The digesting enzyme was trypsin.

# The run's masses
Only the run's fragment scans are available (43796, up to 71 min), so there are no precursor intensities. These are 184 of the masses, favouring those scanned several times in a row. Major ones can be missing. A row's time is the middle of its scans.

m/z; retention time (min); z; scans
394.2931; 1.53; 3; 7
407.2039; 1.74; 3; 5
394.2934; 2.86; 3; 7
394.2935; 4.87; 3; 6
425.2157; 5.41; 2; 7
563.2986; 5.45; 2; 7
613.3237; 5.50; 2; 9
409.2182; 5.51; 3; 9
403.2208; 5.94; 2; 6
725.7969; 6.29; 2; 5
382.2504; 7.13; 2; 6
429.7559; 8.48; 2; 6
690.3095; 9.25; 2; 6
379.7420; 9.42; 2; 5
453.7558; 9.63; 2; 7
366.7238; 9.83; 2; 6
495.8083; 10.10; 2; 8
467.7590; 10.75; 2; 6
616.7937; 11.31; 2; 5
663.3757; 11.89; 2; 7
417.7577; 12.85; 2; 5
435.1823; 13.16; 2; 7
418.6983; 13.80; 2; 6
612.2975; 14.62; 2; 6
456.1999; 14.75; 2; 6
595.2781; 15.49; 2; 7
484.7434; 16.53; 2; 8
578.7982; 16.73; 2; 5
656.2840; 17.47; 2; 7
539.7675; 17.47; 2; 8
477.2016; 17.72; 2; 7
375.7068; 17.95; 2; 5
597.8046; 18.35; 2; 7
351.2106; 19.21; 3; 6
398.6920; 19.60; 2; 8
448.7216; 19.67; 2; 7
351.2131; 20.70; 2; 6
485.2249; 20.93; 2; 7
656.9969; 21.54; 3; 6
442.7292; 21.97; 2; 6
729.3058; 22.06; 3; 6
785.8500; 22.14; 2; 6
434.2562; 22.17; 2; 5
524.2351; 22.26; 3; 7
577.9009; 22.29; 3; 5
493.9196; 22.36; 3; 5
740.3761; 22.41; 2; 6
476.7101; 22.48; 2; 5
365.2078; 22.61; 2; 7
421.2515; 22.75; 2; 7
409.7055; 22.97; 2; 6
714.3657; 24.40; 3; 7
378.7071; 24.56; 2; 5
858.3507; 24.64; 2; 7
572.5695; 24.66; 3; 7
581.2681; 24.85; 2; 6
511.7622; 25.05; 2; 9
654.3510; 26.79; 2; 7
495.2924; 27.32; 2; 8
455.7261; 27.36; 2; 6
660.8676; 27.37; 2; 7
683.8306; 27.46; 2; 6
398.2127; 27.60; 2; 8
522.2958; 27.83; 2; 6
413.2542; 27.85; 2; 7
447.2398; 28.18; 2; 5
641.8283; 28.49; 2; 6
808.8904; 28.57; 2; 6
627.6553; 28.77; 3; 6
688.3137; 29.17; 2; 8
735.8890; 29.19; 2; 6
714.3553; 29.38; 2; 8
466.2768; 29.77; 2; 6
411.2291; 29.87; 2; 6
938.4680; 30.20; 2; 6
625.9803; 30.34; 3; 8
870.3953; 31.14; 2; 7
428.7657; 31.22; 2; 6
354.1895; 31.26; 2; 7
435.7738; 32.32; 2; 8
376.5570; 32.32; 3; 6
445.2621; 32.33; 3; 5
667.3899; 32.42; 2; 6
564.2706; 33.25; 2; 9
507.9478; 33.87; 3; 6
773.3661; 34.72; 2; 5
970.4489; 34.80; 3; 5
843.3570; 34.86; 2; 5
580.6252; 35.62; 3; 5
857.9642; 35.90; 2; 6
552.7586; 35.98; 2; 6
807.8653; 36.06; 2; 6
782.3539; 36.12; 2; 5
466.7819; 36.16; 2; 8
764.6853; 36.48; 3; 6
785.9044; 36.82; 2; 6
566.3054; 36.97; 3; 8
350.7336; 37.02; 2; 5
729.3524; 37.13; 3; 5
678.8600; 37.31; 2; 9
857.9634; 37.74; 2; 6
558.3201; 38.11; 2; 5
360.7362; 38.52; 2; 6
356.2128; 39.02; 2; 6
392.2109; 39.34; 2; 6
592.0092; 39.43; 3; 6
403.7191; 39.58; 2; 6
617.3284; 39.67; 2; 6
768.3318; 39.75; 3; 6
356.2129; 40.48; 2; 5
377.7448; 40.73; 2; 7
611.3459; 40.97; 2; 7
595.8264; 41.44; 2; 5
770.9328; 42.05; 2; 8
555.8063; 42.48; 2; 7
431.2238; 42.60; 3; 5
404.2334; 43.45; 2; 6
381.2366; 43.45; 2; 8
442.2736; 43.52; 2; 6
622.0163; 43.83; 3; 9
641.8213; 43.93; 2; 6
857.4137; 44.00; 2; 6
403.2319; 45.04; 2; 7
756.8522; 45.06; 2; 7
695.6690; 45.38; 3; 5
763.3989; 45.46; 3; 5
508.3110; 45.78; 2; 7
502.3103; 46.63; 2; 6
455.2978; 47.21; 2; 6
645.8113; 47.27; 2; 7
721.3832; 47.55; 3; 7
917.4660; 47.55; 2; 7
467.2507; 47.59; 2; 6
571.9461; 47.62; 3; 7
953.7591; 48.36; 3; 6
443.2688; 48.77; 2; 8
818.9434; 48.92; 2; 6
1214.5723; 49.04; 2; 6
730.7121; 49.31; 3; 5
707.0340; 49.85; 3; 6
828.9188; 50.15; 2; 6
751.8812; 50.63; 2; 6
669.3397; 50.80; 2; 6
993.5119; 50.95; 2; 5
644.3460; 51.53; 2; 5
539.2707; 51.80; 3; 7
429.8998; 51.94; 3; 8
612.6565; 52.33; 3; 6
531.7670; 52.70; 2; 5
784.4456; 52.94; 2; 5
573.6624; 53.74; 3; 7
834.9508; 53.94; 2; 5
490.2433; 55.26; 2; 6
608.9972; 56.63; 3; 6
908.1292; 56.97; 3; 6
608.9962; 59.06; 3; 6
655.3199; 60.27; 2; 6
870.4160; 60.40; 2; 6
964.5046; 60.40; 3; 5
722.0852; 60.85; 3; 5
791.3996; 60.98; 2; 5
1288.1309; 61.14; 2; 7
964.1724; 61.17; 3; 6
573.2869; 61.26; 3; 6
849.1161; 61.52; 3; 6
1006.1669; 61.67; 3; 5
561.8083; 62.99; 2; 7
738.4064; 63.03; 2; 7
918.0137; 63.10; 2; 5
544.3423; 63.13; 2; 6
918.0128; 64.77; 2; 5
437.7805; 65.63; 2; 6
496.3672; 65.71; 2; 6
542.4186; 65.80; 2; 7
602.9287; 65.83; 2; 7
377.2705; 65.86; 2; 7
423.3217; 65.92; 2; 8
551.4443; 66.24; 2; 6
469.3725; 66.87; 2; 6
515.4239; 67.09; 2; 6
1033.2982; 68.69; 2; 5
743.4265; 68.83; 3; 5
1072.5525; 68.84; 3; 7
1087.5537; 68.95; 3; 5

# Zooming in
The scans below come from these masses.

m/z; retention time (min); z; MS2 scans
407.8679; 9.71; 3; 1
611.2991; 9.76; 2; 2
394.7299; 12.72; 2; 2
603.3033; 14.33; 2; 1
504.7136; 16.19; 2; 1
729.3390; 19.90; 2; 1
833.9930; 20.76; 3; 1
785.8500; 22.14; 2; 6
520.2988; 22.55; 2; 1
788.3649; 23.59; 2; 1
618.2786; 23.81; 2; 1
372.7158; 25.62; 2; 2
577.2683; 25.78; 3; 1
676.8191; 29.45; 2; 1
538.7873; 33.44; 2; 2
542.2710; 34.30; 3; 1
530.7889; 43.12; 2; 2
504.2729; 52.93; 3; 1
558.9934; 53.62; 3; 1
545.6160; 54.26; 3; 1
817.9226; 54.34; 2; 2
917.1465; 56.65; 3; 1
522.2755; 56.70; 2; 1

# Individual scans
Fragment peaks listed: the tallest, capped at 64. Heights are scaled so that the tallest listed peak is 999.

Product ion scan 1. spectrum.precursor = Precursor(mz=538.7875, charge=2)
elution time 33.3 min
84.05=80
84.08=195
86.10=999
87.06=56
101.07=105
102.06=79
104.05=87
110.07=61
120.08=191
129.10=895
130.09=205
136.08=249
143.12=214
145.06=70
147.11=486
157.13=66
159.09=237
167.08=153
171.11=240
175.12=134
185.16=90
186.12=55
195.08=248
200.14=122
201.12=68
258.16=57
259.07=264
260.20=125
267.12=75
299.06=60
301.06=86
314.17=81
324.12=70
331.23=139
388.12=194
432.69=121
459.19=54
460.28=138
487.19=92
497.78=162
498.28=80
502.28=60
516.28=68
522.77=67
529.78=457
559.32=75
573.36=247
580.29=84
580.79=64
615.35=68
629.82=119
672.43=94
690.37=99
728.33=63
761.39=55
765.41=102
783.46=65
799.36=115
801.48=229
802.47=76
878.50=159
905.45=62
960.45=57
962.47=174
Annotated peaks: imm L/I = 86.10; y1-H2O = 129.10; y1 = 147.11; precursor-H2O 2+ = 529.78; b2-NH3 = 259.07; y5 = 573.36; y7 = 801.48; y1-NH3 = 130.09; imm K-NH3 = 84.08; b3-NH3 = 388.12; y3 = 331.23; y4 = 460.28; y2 = 260.20; b7-H2O = 799.36; a1 = 101.07; y6 = 672.43; b4-NH3 = 487.19; imm M = 104.05; int. LEA = 314.17; imm E-H2O = 84.05; imm E = 102.06; y7-H2O = 783.46; b6-H2O = 728.33
Best candidate: QM(+15.99)EVLEAIK
Confidence: near certain

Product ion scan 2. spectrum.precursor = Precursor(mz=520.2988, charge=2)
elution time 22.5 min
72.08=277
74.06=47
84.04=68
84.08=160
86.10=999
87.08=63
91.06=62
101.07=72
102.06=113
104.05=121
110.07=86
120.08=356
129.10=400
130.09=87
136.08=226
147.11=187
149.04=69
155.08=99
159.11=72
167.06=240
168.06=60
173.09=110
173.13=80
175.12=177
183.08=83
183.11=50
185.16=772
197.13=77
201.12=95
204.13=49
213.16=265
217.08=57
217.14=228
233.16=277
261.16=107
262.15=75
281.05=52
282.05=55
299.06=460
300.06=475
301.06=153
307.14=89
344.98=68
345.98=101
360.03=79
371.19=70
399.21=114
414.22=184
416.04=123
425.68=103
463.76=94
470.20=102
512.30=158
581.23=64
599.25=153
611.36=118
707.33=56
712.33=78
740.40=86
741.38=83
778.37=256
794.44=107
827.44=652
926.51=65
Annotated peaks: imm L/I = 86.10; a2 = 185.16; y7 = 827.44; imm V = 72.08; b2 = 213.16; y7 2+ = 414.22; y1 = 175.12; y4 = 512.30; y5 = 611.36; y3 = 399.21; imm E = 102.06; y8 2+ = 463.76; y6 = 740.40; imm H = 110.07; y2 = 262.15; imm E-H2O = 84.04; y8 = 926.51
Best candidate: IVSEVLHSR
Confidence: near certain

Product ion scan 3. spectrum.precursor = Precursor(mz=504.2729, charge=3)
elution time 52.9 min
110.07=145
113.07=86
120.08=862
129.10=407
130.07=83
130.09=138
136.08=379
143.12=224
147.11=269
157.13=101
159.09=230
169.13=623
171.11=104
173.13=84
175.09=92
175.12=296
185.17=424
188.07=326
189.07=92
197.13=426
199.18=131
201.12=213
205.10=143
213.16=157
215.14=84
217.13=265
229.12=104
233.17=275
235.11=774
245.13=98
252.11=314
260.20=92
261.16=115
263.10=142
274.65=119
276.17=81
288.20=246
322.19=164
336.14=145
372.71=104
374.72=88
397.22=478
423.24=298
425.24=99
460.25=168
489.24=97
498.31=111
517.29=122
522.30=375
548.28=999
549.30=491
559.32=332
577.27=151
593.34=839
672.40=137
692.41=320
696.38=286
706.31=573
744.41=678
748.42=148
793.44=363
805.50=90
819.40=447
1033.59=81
Annotated peaks: imm F = 120.08; y5 = 593.34; b6 = 706.31; b7 = 819.40; y4 = 522.30; y6 = 692.41; b2 = 252.11; y3 = 423.24; y1 = 175.12; b5 = 577.27; imm H = 110.07; y7 = 805.50; y2 = 276.17
Best candidate: HNPDLELVAVFTR
Confidence: near certain

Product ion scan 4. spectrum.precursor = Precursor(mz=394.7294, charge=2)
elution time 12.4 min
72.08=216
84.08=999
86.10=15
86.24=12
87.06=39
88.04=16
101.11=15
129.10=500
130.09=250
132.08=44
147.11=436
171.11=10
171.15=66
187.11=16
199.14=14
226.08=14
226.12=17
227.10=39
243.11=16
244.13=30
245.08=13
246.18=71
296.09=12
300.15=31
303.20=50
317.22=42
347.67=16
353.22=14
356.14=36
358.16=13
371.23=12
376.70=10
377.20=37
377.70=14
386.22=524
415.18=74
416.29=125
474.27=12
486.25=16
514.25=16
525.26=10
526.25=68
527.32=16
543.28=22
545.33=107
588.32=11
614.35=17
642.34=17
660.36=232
Annotated peaks: imm K-NH3 = 84.08; precursor-NH3 2+ = 386.22; y1-H2O = 129.10; y1 = 147.11; y1-NH3 = 130.09; y6 = 660.36; imm V = 72.08; y4 = 416.29; y5 = 545.33; int. DEIG = 415.18; y2 = 246.18; b5-NH3 = 526.25; y3 = 303.20; b2-NH3 = 227.10; b3-NH3 = 356.14; int. EIG = 300.15; b2 = 244.13; b5 = 543.28; a6 = 614.35; b2-H2O = 226.12; b6 = 642.34; imm D = 88.04; y5-H2O = 527.32; b4 = 486.25; imm L/I = 86.10; a1 = 101.11; int. DEI = 358.16; int. DE = 245.08; b5-H2O = 525.26; int. IG = 171.11
Best candidate: KDEIGVK
Confidence: toss-up
Alternative assignments: KDELGVK (toss-up)
The I/L forms fit the peaks equally well.

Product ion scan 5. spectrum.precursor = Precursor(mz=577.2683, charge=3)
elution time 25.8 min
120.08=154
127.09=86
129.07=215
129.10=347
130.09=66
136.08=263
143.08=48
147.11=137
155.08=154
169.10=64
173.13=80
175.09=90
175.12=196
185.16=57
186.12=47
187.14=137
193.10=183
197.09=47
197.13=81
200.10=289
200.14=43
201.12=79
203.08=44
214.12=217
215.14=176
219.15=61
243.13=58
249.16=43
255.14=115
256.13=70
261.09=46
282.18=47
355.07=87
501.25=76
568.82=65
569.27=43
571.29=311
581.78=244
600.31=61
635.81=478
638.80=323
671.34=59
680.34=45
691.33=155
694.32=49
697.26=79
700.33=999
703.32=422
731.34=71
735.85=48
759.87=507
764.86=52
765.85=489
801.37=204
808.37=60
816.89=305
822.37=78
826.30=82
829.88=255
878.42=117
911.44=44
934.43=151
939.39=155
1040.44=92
Annotated peaks: y11 2+ = 700.33; y12 2+ = 765.85; y10 2+ = 635.81; y9 2+ = 571.29; b3 = 200.10; imm Y = 136.08; y14 2+ = 829.88; b2 = 129.07; y13 2+ = 801.37; y1 = 175.12; y11-H2O 2+ = 691.33; int. AM-CO = 175.09; y3 = 501.25; y4 = 600.31; int. ME = 261.09; int. AM = 203.08
Best candidate: AGAMEEGREQAVYYR
Confidence: near certain

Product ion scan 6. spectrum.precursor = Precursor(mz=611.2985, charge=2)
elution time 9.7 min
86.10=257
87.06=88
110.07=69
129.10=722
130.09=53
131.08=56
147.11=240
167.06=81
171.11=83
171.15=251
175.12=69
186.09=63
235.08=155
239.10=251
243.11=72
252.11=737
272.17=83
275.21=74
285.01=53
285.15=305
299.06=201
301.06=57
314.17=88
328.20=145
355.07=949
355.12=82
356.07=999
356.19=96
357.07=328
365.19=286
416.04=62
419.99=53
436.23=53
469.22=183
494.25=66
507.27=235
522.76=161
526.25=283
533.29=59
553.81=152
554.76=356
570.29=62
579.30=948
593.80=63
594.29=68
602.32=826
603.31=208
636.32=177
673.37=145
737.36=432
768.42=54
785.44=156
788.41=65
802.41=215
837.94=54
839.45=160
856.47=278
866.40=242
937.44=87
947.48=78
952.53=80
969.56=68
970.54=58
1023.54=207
Annotated peaks: precursor-CH4SO 2+ = 579.30; y1-H2O = 129.10; y6 = 737.36; y10 2+ = 554.76; b3 = 285.15; y9 2+ = 526.25; imm L/I = 86.10; y7 = 866.40; y1 = 147.11; y4 = 507.27; y7-CH4SO = 802.41; y8 2+ = 469.22; y5 = 636.32; y10-CH4SO 2+ = 522.76; a4 = 328.20; b4 = 356.19; imm N = 87.06; y8 = 937.44; b2 = 171.11; int. GNA = 243.11; y9-CH4SO 2+ = 494.25; y1-NH3 = 130.09
Best candidate: LGNAETEGM(+15.99)RK
Confidence: near certain

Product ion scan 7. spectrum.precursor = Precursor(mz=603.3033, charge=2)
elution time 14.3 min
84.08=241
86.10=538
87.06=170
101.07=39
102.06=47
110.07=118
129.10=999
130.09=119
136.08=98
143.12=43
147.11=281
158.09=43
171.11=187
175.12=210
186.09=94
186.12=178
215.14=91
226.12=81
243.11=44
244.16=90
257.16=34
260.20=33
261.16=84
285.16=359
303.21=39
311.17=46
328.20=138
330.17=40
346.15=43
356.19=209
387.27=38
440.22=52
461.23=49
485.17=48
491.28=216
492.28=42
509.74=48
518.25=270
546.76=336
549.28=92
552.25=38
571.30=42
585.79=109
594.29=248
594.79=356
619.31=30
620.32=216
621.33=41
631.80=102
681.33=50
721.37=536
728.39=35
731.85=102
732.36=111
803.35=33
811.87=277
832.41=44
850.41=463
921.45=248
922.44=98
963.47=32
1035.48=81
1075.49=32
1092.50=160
Relative to scan 6, the neutral mass is about 15.99 Da lighter. Recurring here: scan 6's b2, b3, b4 and y1. Moved by the same mass: scan 6's y4 to 491.28, y5 to 620.32, y6 to 721.37, y7 to 850.41, y8 to 921.45.
Annotated peaks: y1-H2O = 129.10; imm L/I = 86.10; y6 = 721.37; y7 = 850.41; b3 = 285.16; precursor-NH3 2+ = 594.79; y10 2+ = 546.76; y1 = 147.11; y9 2+ = 518.25; precursor-H2O 2+ = 594.29; y8 = 921.45; imm K-NH3 = 84.08; y5 = 620.32; y4 = 491.28; b4 = 356.19; b2 = 171.11; imm N = 87.06; y10 = 1092.50; a4 = 328.20; y1-NH3 = 130.09; int. NA = 186.09; y9 = 1035.48; y8 2+ = 461.23; y9-NH3 2+ = 509.74; imm E = 102.06; int. GNA = 243.11; y7-H2O = 832.41; int. NA-CO = 158.09; a2 = 143.12; y2 = 303.21; a3 = 257.16; y10-NH3 = 1075.49
Best candidate: LGNAETEGMRK
Confidence: near certain

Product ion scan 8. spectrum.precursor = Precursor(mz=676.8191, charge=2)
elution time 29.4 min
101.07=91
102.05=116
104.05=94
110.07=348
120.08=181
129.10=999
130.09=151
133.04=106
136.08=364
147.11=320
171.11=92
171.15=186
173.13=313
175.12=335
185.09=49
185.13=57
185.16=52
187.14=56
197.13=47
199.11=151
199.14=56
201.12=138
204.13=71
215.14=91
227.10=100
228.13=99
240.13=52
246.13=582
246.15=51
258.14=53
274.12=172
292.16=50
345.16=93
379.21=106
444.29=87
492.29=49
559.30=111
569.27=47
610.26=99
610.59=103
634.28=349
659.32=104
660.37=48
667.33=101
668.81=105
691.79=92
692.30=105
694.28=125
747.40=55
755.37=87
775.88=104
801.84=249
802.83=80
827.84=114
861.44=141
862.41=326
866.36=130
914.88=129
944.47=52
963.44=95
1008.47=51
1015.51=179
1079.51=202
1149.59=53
Annotated peaks: a2 = 246.13; y1 = 175.12; y10 = 1079.51; y10-CH4SO = 1015.51; b2 = 274.12; y8 = 861.44; a1 = 133.04; imm M = 104.05; b3 = 345.16; y4 = 444.29; y7 = 747.40; y9 = 1008.47; y6 = 660.37
Best candidate: C(+57.02)IAM(+15.99)NSTDGLVR
Confidence: near certain

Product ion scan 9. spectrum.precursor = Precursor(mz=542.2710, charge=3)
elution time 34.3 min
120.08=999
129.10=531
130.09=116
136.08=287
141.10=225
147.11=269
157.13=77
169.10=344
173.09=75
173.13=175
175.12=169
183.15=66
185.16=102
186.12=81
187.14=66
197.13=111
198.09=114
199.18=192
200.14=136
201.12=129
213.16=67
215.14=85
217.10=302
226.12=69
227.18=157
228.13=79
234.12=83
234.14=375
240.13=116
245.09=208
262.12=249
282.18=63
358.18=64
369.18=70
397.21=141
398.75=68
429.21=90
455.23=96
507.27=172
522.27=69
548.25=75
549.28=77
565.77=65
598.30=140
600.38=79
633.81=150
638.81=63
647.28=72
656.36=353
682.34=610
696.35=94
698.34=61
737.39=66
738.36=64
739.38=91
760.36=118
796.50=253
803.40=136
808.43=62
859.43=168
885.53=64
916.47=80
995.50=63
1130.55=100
Annotated peaks: imm F = 120.08; y13 2+ = 682.34; y1-H2O = 129.10; y2 = 234.14; y1 = 147.11; b2 = 262.12; b2-NH3 = 245.09; y12 2+ = 633.81; y11 2+ = 598.30; y1-NH3 = 130.09; int. PAA = 240.13; y13 3+ = 455.23; y6 = 696.35; a2 = 234.12; y5 = 549.28; int. PAAE = 369.18; b12 2+ = 638.81; y9 = 995.50
Best candidate: FNPAAEGNKFSLDSK
Confidence: near certain

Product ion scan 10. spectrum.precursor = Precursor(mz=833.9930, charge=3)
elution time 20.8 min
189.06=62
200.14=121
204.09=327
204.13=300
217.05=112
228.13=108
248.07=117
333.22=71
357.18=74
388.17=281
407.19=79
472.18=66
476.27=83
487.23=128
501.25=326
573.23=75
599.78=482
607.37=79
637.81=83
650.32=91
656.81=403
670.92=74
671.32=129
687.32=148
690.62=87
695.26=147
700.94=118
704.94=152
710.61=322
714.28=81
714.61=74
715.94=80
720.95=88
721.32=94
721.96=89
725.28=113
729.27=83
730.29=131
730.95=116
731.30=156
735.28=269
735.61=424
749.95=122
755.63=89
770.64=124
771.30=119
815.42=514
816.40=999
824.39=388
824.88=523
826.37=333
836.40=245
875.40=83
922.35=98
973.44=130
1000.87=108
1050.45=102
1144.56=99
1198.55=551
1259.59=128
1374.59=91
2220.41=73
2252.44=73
Annotated peaks: no ion series assigned
Best candidate: no peptide assigned

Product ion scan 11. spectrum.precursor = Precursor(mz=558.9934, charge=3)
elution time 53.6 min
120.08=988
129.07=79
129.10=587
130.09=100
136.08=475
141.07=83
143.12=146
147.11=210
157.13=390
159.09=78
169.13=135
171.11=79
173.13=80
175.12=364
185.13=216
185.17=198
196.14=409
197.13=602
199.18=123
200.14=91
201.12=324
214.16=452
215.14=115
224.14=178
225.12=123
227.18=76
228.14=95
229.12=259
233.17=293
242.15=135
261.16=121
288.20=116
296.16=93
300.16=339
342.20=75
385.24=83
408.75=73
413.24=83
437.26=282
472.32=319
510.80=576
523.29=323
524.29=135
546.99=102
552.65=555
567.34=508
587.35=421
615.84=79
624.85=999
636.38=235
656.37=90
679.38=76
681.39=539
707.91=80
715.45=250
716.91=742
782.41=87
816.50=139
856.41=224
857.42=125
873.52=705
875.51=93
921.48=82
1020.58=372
Annotated peaks: y11 2+ = 624.85; imm F = 120.08; y13 2+ = 716.91; y8 = 873.52; y9 2+ = 510.80; precursor-H2O 3+ = 552.65; y12 2+ = 681.39; y10 2+ = 567.34; a2 = 214.16; y5 = 587.35; int. LA-CO = 157.13; y9 = 1020.58; y1 = 175.12; int. ALD = 300.16; int. LD-CO = 201.12; b5-H2O = 523.29; y4 = 472.32; int. LF-CO = 233.17; y8 2+ = 437.26; int. LD = 229.12; y6 = 715.45; b6-H2O = 636.38; int. LA = 185.13; b2-H2O = 224.14; y7 = 816.50; b2 = 242.15; int. II-CO = 199.18; b2-NH3 = 225.12; int. LF = 261.16; y2 = 288.20; b3-NH3 = 296.16; int. LALD = 413.24; y13-H2O 2+ = 707.91; y11-H2O 2+ = 615.84; int. II = 227.18; int. LDL = 342.20; y7 2+ = 408.75
Best candidate: QLALDLFGTKDAIIR with an M+1 precursor
Confidence: near certain

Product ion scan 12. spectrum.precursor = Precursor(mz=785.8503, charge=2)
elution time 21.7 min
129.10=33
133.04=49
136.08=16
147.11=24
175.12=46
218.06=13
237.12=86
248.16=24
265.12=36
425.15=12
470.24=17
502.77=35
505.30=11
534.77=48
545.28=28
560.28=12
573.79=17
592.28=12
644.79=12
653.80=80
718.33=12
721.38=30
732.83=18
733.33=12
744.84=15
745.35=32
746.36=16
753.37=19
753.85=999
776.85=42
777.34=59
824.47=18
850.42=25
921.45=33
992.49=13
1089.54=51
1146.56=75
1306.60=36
Annotated peaks: a2 = 237.12; y12 2+ = 653.80; y11 = 1146.56; precursor-NH3 2+ = 777.34; y10 = 1089.54; imm C(cam) = 133.04; precursor-H2O 2+ = 776.85; y12 = 1306.60; b2 = 265.12; y1-H2O = 129.10; y8 = 921.45; y6 = 721.38; y10 2+ = 545.28; y7 = 850.42; y2 = 248.16; y1 = 147.11; y11 2+ = 573.79; imm Y = 136.08; y9 = 992.49; b3 = 425.15; y12-H2O 2+ = 644.79; y4 = 505.30
Best candidate: TYC(+57.02)GPAAESEKETK
Confidence: very likely

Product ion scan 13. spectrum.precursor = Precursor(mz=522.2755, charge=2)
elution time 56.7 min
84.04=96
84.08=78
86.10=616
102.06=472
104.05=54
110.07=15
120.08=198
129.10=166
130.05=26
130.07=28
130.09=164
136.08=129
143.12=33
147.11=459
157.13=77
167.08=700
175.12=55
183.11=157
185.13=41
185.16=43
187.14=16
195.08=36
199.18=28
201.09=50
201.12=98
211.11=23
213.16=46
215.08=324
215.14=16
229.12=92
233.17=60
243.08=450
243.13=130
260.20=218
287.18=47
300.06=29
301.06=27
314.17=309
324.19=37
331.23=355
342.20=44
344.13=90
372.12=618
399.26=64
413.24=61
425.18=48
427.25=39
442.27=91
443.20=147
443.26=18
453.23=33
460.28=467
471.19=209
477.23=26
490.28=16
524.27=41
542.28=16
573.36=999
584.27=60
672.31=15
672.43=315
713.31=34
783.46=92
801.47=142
Relative to scan 1, the neutral mass is about 33.02 Da lighter. Shared peaks include that scan's y1, y2, y3, y4, y5, y6 and y7.
Annotated peaks: y5 = 573.36; b3 = 372.12; imm L/I = 86.10; imm E = 102.06; y4 = 460.28; y1 = 147.11; b2 = 243.08; y3 = 331.23; a2 = 215.08; y6 = 672.43; int. LEA = 314.17; y2 = 260.20; b4 = 471.19; y1-H2O = 129.10; y1-NH3 = 130.09; a4 = 443.20; y7 = 801.47; int. LE = 243.13; int. EV-CO = 201.12; a1 = 84.04; int. EV = 229.12; y7-H2O = 783.46; y4-H2O = 442.27; a3 = 344.13; imm K-NH3 = 84.08; int. AI-CO = 157.13; int. VLEA = 413.24; b5 = 584.27; imm M = 104.05; int. EA = 201.09; y5 2+ = 287.18; int. VL = 213.16; int. EVL = 342.20; int. VL-CO = 185.16; int. AI = 185.13; int. LEAI = 427.25; int. EVL-H2O = 324.19; b6 = 713.31; int. EV-H2O = 211.11; int. LE-CO = 215.14
Best candidate: (-17.03)-QMEVLEAIK
Confidence: near certain

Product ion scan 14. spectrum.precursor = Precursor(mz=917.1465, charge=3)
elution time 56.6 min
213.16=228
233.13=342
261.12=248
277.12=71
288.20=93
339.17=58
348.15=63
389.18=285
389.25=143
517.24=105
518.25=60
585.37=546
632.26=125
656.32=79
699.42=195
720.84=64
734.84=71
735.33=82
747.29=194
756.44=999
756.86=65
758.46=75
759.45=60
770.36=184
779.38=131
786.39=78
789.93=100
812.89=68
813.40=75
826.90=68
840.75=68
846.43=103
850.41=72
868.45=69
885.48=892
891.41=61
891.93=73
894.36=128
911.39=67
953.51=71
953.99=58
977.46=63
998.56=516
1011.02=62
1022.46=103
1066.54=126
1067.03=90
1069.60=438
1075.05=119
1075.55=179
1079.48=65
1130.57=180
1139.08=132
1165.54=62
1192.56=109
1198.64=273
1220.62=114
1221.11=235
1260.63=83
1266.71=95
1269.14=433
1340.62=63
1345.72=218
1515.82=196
Annotated peaks: y7 = 756.44; y8 = 885.48; y5 = 585.37; y9 = 998.56; y10 = 1069.60; y22 2+ = 1269.14; int. PY-CO = 233.13; int. PYQ = 389.18; y11 = 1198.64; int. PY = 261.12; b2 = 213.16; y12 = 1345.72; y14 = 1515.82; y6 = 699.42; int. PYQQDD = 747.29; y20-NH3 2+ = 1130.57; y19 2+ iso1 = 1075.55; y3 = 389.25; y20 2+ = 1139.08; y19-NH3 2+ = 1066.54; int. PYQQD = 632.26; y19 2+ = 1075.05; y21 2+ = 1220.62; int. PYQQ = 517.24; y22 3+ = 846.43; y2 = 288.20; y22-NH3 2+ = 1260.63; y17 2+ = 953.51; int. FE = 277.12; y8-NH3 = 868.45; int. FEA = 348.15; y18 2+ = 1011.02
Best candidate: VLPYQQDDFKGLFEALEGNPVTIR
Confidence: near certain

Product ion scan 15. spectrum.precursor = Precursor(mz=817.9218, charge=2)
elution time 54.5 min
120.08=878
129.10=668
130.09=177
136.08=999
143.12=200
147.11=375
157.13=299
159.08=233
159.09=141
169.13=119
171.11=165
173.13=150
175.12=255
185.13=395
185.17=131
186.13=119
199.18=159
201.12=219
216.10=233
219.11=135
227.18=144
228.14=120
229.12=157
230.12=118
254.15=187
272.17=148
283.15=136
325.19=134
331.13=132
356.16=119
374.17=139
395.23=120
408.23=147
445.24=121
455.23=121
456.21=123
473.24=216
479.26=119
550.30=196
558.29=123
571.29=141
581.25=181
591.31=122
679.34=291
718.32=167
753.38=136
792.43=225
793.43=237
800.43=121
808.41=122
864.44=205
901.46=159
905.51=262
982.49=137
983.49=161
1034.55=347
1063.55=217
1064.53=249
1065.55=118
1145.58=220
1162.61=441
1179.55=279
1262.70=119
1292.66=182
Annotated peaks: imm Y = 136.08; imm F = 120.08; y1-H2O = 129.10; b2 = 185.13; y1 = 147.11; a2 = 157.13; y9 = 1179.55; y8 = 1064.53; b3-H2O = 254.15; y10 = 1292.66; y1-NH3 = 130.09; y7 = 901.46; b4-H2O = 325.19; y4 = 558.29; y3 = 395.23; int. ASA = 230.12
Best candidate: LASALDYETLYTFK
Confidence: near certain

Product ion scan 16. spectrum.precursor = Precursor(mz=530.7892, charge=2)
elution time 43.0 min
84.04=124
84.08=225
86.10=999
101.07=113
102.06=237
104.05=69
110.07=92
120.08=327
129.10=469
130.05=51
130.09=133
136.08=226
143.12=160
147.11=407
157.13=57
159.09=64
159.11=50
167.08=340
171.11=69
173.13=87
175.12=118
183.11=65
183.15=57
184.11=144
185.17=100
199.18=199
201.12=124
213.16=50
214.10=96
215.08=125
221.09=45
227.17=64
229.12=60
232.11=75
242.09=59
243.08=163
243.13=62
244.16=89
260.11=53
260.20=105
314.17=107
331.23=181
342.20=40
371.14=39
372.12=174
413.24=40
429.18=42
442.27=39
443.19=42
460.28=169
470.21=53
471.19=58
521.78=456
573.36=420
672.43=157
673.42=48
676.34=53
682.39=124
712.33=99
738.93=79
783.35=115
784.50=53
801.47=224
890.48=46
Relative to scan 1, this peptide measures about 16.00 Da lighter. Shared peaks include scan 1's y1, y2, y3, y4, y5, y6 and y7.
Annotated peaks: imm L/I = 86.10; y1-H2O = 129.10; precursor-H2O 2+ = 521.78; y5 = 573.36; y1 = 147.11; imm E = 102.06; imm K-NH3 = 84.08; y7 = 801.47; y3 = 331.23; b3-NH3 = 372.12; y4 = 460.28; b2-NH3 = 243.08; y6 = 672.43; y1-NH3 = 130.09; imm E-H2O = 84.04; int. EV-CO = 201.12; a1 = 101.07; int. LEA = 314.17; y2 = 260.20; int. VL-CO = 185.17; b6-H2O = 712.33; a2 = 232.11; imm M = 104.05; int. LE = 243.13; int. EV = 229.12; b2-H2O = 242.09; b4-NH3 = 471.19; b2 = 260.11; b4-H2O = 470.21; int. VL = 213.16; int. VLEA = 413.24; int. EVL = 342.20; b3-H2O = 371.14; y4-H2O = 442.27
Best candidate: QMEVLEAIK
Confidence: near certain

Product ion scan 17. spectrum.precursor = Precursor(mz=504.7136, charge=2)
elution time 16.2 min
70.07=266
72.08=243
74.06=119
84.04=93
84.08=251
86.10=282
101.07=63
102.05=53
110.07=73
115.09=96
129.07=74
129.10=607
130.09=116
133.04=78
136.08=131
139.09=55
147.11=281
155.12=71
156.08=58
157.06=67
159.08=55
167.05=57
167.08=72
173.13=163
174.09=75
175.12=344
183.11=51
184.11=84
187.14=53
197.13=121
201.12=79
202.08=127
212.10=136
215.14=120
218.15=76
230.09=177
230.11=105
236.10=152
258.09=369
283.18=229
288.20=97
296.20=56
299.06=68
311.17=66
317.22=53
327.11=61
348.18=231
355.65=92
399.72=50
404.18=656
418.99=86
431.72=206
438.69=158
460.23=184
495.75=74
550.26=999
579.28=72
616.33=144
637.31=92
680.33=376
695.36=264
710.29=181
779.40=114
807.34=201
Annotated peaks: y4 = 550.26; y6 2+ = 404.18; y1 = 175.12; imm P = 70.07; y6 = 807.34; y5 = 710.29; y7-H2O 2+ = 438.69; imm Y = 136.08; b3 = 202.08; y5 2+ = 355.65; imm C(cam) = 133.04; a3 = 174.09
Best candidate: GGSPC(+57.02)PYDR
Confidence: very likely

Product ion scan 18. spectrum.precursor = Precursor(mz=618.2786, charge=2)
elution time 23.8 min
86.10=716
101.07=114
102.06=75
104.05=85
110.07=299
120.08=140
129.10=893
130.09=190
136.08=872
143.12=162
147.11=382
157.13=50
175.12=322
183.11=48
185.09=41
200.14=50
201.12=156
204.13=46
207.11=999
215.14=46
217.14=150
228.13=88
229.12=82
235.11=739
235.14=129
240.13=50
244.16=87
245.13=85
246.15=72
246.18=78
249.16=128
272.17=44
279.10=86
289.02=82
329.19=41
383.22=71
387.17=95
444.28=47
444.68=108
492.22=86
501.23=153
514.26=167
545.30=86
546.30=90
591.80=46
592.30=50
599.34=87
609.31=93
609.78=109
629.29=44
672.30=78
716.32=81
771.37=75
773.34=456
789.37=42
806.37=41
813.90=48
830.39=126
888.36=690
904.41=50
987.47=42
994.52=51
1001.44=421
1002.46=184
Annotated peaks: a2 = 207.11; imm Y = 136.08; b2 = 235.11; imm L/I = 86.10; y8 = 888.36; y7 = 773.34; y9 = 1001.44; y1 = 175.12; imm H = 110.07; y4 = 514.26; int. LD-CO = 201.12; y9 2+ = 501.23; y8 2+ = 444.68; y7 2+ = 387.17; y9-H2O 2+ = 492.22; imm M = 104.05; int. LD = 229.12; y6 = 716.32; y2 = 246.15; y3 = 383.22; y5 = 629.29
Best candidate: AYLDGSDMHAR
Confidence: near certain

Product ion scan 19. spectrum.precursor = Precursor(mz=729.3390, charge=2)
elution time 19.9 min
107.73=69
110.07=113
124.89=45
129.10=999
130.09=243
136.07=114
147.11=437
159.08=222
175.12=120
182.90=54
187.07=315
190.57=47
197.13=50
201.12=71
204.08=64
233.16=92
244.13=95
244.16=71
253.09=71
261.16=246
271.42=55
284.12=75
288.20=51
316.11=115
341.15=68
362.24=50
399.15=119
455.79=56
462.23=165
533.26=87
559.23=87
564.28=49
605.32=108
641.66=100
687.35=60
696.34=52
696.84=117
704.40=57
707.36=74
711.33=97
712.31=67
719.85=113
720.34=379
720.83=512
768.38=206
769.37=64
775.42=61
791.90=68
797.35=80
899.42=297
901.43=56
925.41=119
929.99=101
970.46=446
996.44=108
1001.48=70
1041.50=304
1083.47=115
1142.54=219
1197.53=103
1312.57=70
Annotated peaks: y1-H2O = 129.10; y8 = 970.46; y1 = 147.11; b2 = 187.07; y9 = 1041.50; y7 = 899.42; y1-NH3 = 130.09; a2 = 159.08; y10 = 1142.54; y6 = 768.38; b4-H2O = 399.15; b3 = 316.11; imm Y = 136.07; y5 = 605.32; int. TAA = 244.13; b6 = 559.23; y3 = 362.24
Best candidate: DAETAAMYENSKK
Confidence: very likely

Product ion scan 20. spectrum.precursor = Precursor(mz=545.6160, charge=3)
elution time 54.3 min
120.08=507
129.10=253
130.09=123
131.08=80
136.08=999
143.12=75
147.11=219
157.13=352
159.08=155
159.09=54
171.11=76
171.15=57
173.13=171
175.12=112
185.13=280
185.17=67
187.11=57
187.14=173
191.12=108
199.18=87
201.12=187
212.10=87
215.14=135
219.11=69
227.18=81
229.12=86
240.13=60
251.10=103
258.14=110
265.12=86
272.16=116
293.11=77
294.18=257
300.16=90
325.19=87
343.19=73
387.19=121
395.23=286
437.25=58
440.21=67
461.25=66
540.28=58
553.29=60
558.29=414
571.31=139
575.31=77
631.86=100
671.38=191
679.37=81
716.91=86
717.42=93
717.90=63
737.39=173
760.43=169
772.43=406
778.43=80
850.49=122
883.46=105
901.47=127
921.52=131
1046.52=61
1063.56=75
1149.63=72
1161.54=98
Same neutral mass as scan 15, in a different charge state and at about the same time. The peaks in common include that scan's b2, y1, y3, y4 and y7.
Annotated peaks: imm Y = 136.08; imm F = 120.08; y4 = 558.29; y6 = 772.43; a2 = 157.13; y3 = 395.23; b2 = 185.13; y2 = 294.18; y1-H2O = 129.10; y1 = 147.11; y5 = 671.38; int. LD-CO = 201.12; int. TL-CO = 187.14; int. AS = 159.08; b6 = 571.31; int. TL = 215.14; y7 = 901.47; y1-NH3 = 130.09; int. SALD = 387.19; b3 = 272.16; y7-H2O = 883.46; y9-H2O = 1161.54; int. ALD = 300.16; b4-H2O = 325.19; int. LD = 229.12; int. YT = 265.12; int. AS-CO = 131.08; int. YE = 293.11; b4 = 343.19; y8-H2O = 1046.52; b6-H2O = 553.29; y4-H2O = 540.28
Best candidate: LASALDYETLYTFK
Confidence: near certain

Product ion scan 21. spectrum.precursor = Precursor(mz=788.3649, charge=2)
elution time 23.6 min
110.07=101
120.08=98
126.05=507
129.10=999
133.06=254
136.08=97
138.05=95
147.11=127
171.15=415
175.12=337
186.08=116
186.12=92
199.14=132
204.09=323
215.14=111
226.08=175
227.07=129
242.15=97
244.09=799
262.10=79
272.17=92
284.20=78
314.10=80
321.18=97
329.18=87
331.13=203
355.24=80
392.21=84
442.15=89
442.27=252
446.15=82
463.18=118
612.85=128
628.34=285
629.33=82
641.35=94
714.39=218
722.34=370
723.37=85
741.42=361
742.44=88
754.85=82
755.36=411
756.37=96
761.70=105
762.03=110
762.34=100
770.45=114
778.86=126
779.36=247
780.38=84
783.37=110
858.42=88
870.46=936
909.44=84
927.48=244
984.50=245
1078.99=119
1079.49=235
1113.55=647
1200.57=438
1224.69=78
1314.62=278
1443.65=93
Annotated peaks: b8 = 870.46; y2-H2O = 244.09; b11 = 1113.55; b12 = 1200.57; a2 = 171.15; b14 2+ = 722.34; b7 = 741.42; b6 = 628.34; b13 = 1314.62; y1 = 133.06; b4 = 442.27; precursor-H2O 2+ = 779.36; b10 = 984.50; b9 = 927.48; int. ESN = 331.13; b2 = 199.14; y4 = 463.18; b14 = 1443.65; y4-NH3 = 446.15; y2 = 262.10
Best candidate: VVSRADLEGGESNEN
Confidence: near certain

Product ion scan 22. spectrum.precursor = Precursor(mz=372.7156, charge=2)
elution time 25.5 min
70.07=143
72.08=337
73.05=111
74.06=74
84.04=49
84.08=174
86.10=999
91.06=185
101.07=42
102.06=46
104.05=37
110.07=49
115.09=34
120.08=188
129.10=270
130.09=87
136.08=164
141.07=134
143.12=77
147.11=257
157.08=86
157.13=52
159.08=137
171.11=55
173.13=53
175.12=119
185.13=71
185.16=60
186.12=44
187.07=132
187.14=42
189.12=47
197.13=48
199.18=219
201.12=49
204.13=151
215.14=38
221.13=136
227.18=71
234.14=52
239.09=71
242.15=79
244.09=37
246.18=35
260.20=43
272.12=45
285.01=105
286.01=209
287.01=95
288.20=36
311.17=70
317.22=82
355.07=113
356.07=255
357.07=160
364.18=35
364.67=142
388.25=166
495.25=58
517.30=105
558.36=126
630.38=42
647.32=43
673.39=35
Annotated peaks: imm L/I = 86.10; y1-H2O = 129.10; y1 = 147.11; imm K-NH3 = 84.08; y4 = 388.25; y2 = 204.13; a2 = 159.08; b2 = 187.07; y6 = 558.36; y1-NH3 = 130.09; y3 = 317.22; int. GLA = 242.15; y2-H2O = 186.12; b3 = 244.09; y7 = 673.39
Best candidate: ADGLALGK
Confidence: near certain

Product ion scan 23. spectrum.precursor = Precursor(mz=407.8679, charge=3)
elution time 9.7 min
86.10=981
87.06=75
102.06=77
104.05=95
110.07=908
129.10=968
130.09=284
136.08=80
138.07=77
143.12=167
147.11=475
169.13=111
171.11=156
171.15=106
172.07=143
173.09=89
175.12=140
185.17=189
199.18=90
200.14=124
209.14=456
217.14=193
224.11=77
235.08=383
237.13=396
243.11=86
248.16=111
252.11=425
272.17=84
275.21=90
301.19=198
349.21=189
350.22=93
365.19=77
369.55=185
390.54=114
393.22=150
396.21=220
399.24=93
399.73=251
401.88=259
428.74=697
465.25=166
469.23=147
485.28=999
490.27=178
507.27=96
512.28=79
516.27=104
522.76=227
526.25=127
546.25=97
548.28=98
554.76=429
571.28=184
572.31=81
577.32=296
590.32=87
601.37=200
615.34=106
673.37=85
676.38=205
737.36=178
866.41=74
Same neutral mass as scan 6, at another charge and at about the same time. Recurring here: that scan's b2, y1, y4, y6, y7, y8 2+, y9 2+ and y10 2+.
Annotated peaks: imm L/I = 86.10; y1-H2O = 129.10; y1 = 147.11; y10 2+ = 554.76; y1-NH3 = 130.09; y10-CH4SO 2+ = 522.76; y6 = 737.36; a2 = 143.12; b2 = 171.11; y8 2+ = 469.23; y9 2+ = 526.25; y4 = 507.27; imm M = 104.05; int. GNA = 243.11; y6-CH4SO = 673.37; imm E = 102.06; imm N = 87.06; y7 = 866.41
Best candidate: LGNAETEGM(+15.99)RK
Confidence: near certain

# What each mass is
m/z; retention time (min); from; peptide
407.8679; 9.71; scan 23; LGNAETEGM(+15.99)RK
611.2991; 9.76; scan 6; LGNAETEGM(+15.99)RK
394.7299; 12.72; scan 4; KDEIGVK (I or L uncertain)
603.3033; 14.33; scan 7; LGNAETEGMRK
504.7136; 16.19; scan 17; GGSPC(+57.02)PYDR
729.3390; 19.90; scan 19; DAETAAMYENSKK
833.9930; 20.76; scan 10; unknown
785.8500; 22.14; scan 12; TYC(+57.02)GPAAESEKETK
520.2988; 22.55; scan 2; IVSEVLHSR
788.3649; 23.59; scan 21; VVSRADLEGGESNEN
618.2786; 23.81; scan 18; AYLDGSDMHAR
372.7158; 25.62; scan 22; ADGLALGK
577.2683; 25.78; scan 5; AGAMEEGREQAVYYR
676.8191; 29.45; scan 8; C(+57.02)IAM(+15.99)NSTDGLVR
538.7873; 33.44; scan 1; QM(+15.99)EVLEAIK
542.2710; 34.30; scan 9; FNPAAEGNKFSLDSK
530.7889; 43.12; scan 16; QMEVLEAIK
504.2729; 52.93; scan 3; HNPDLELVAVFTR
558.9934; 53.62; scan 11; QLALDLFGTKDAIIR with an M+1 precursor
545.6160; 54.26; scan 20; LASALDYETLYTFK
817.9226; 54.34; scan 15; LASALDYETLYTFK
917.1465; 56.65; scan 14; VLPYQQDDFKGLFEALEGNPVTIR
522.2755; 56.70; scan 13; (-17.03)-QMEVLEAIK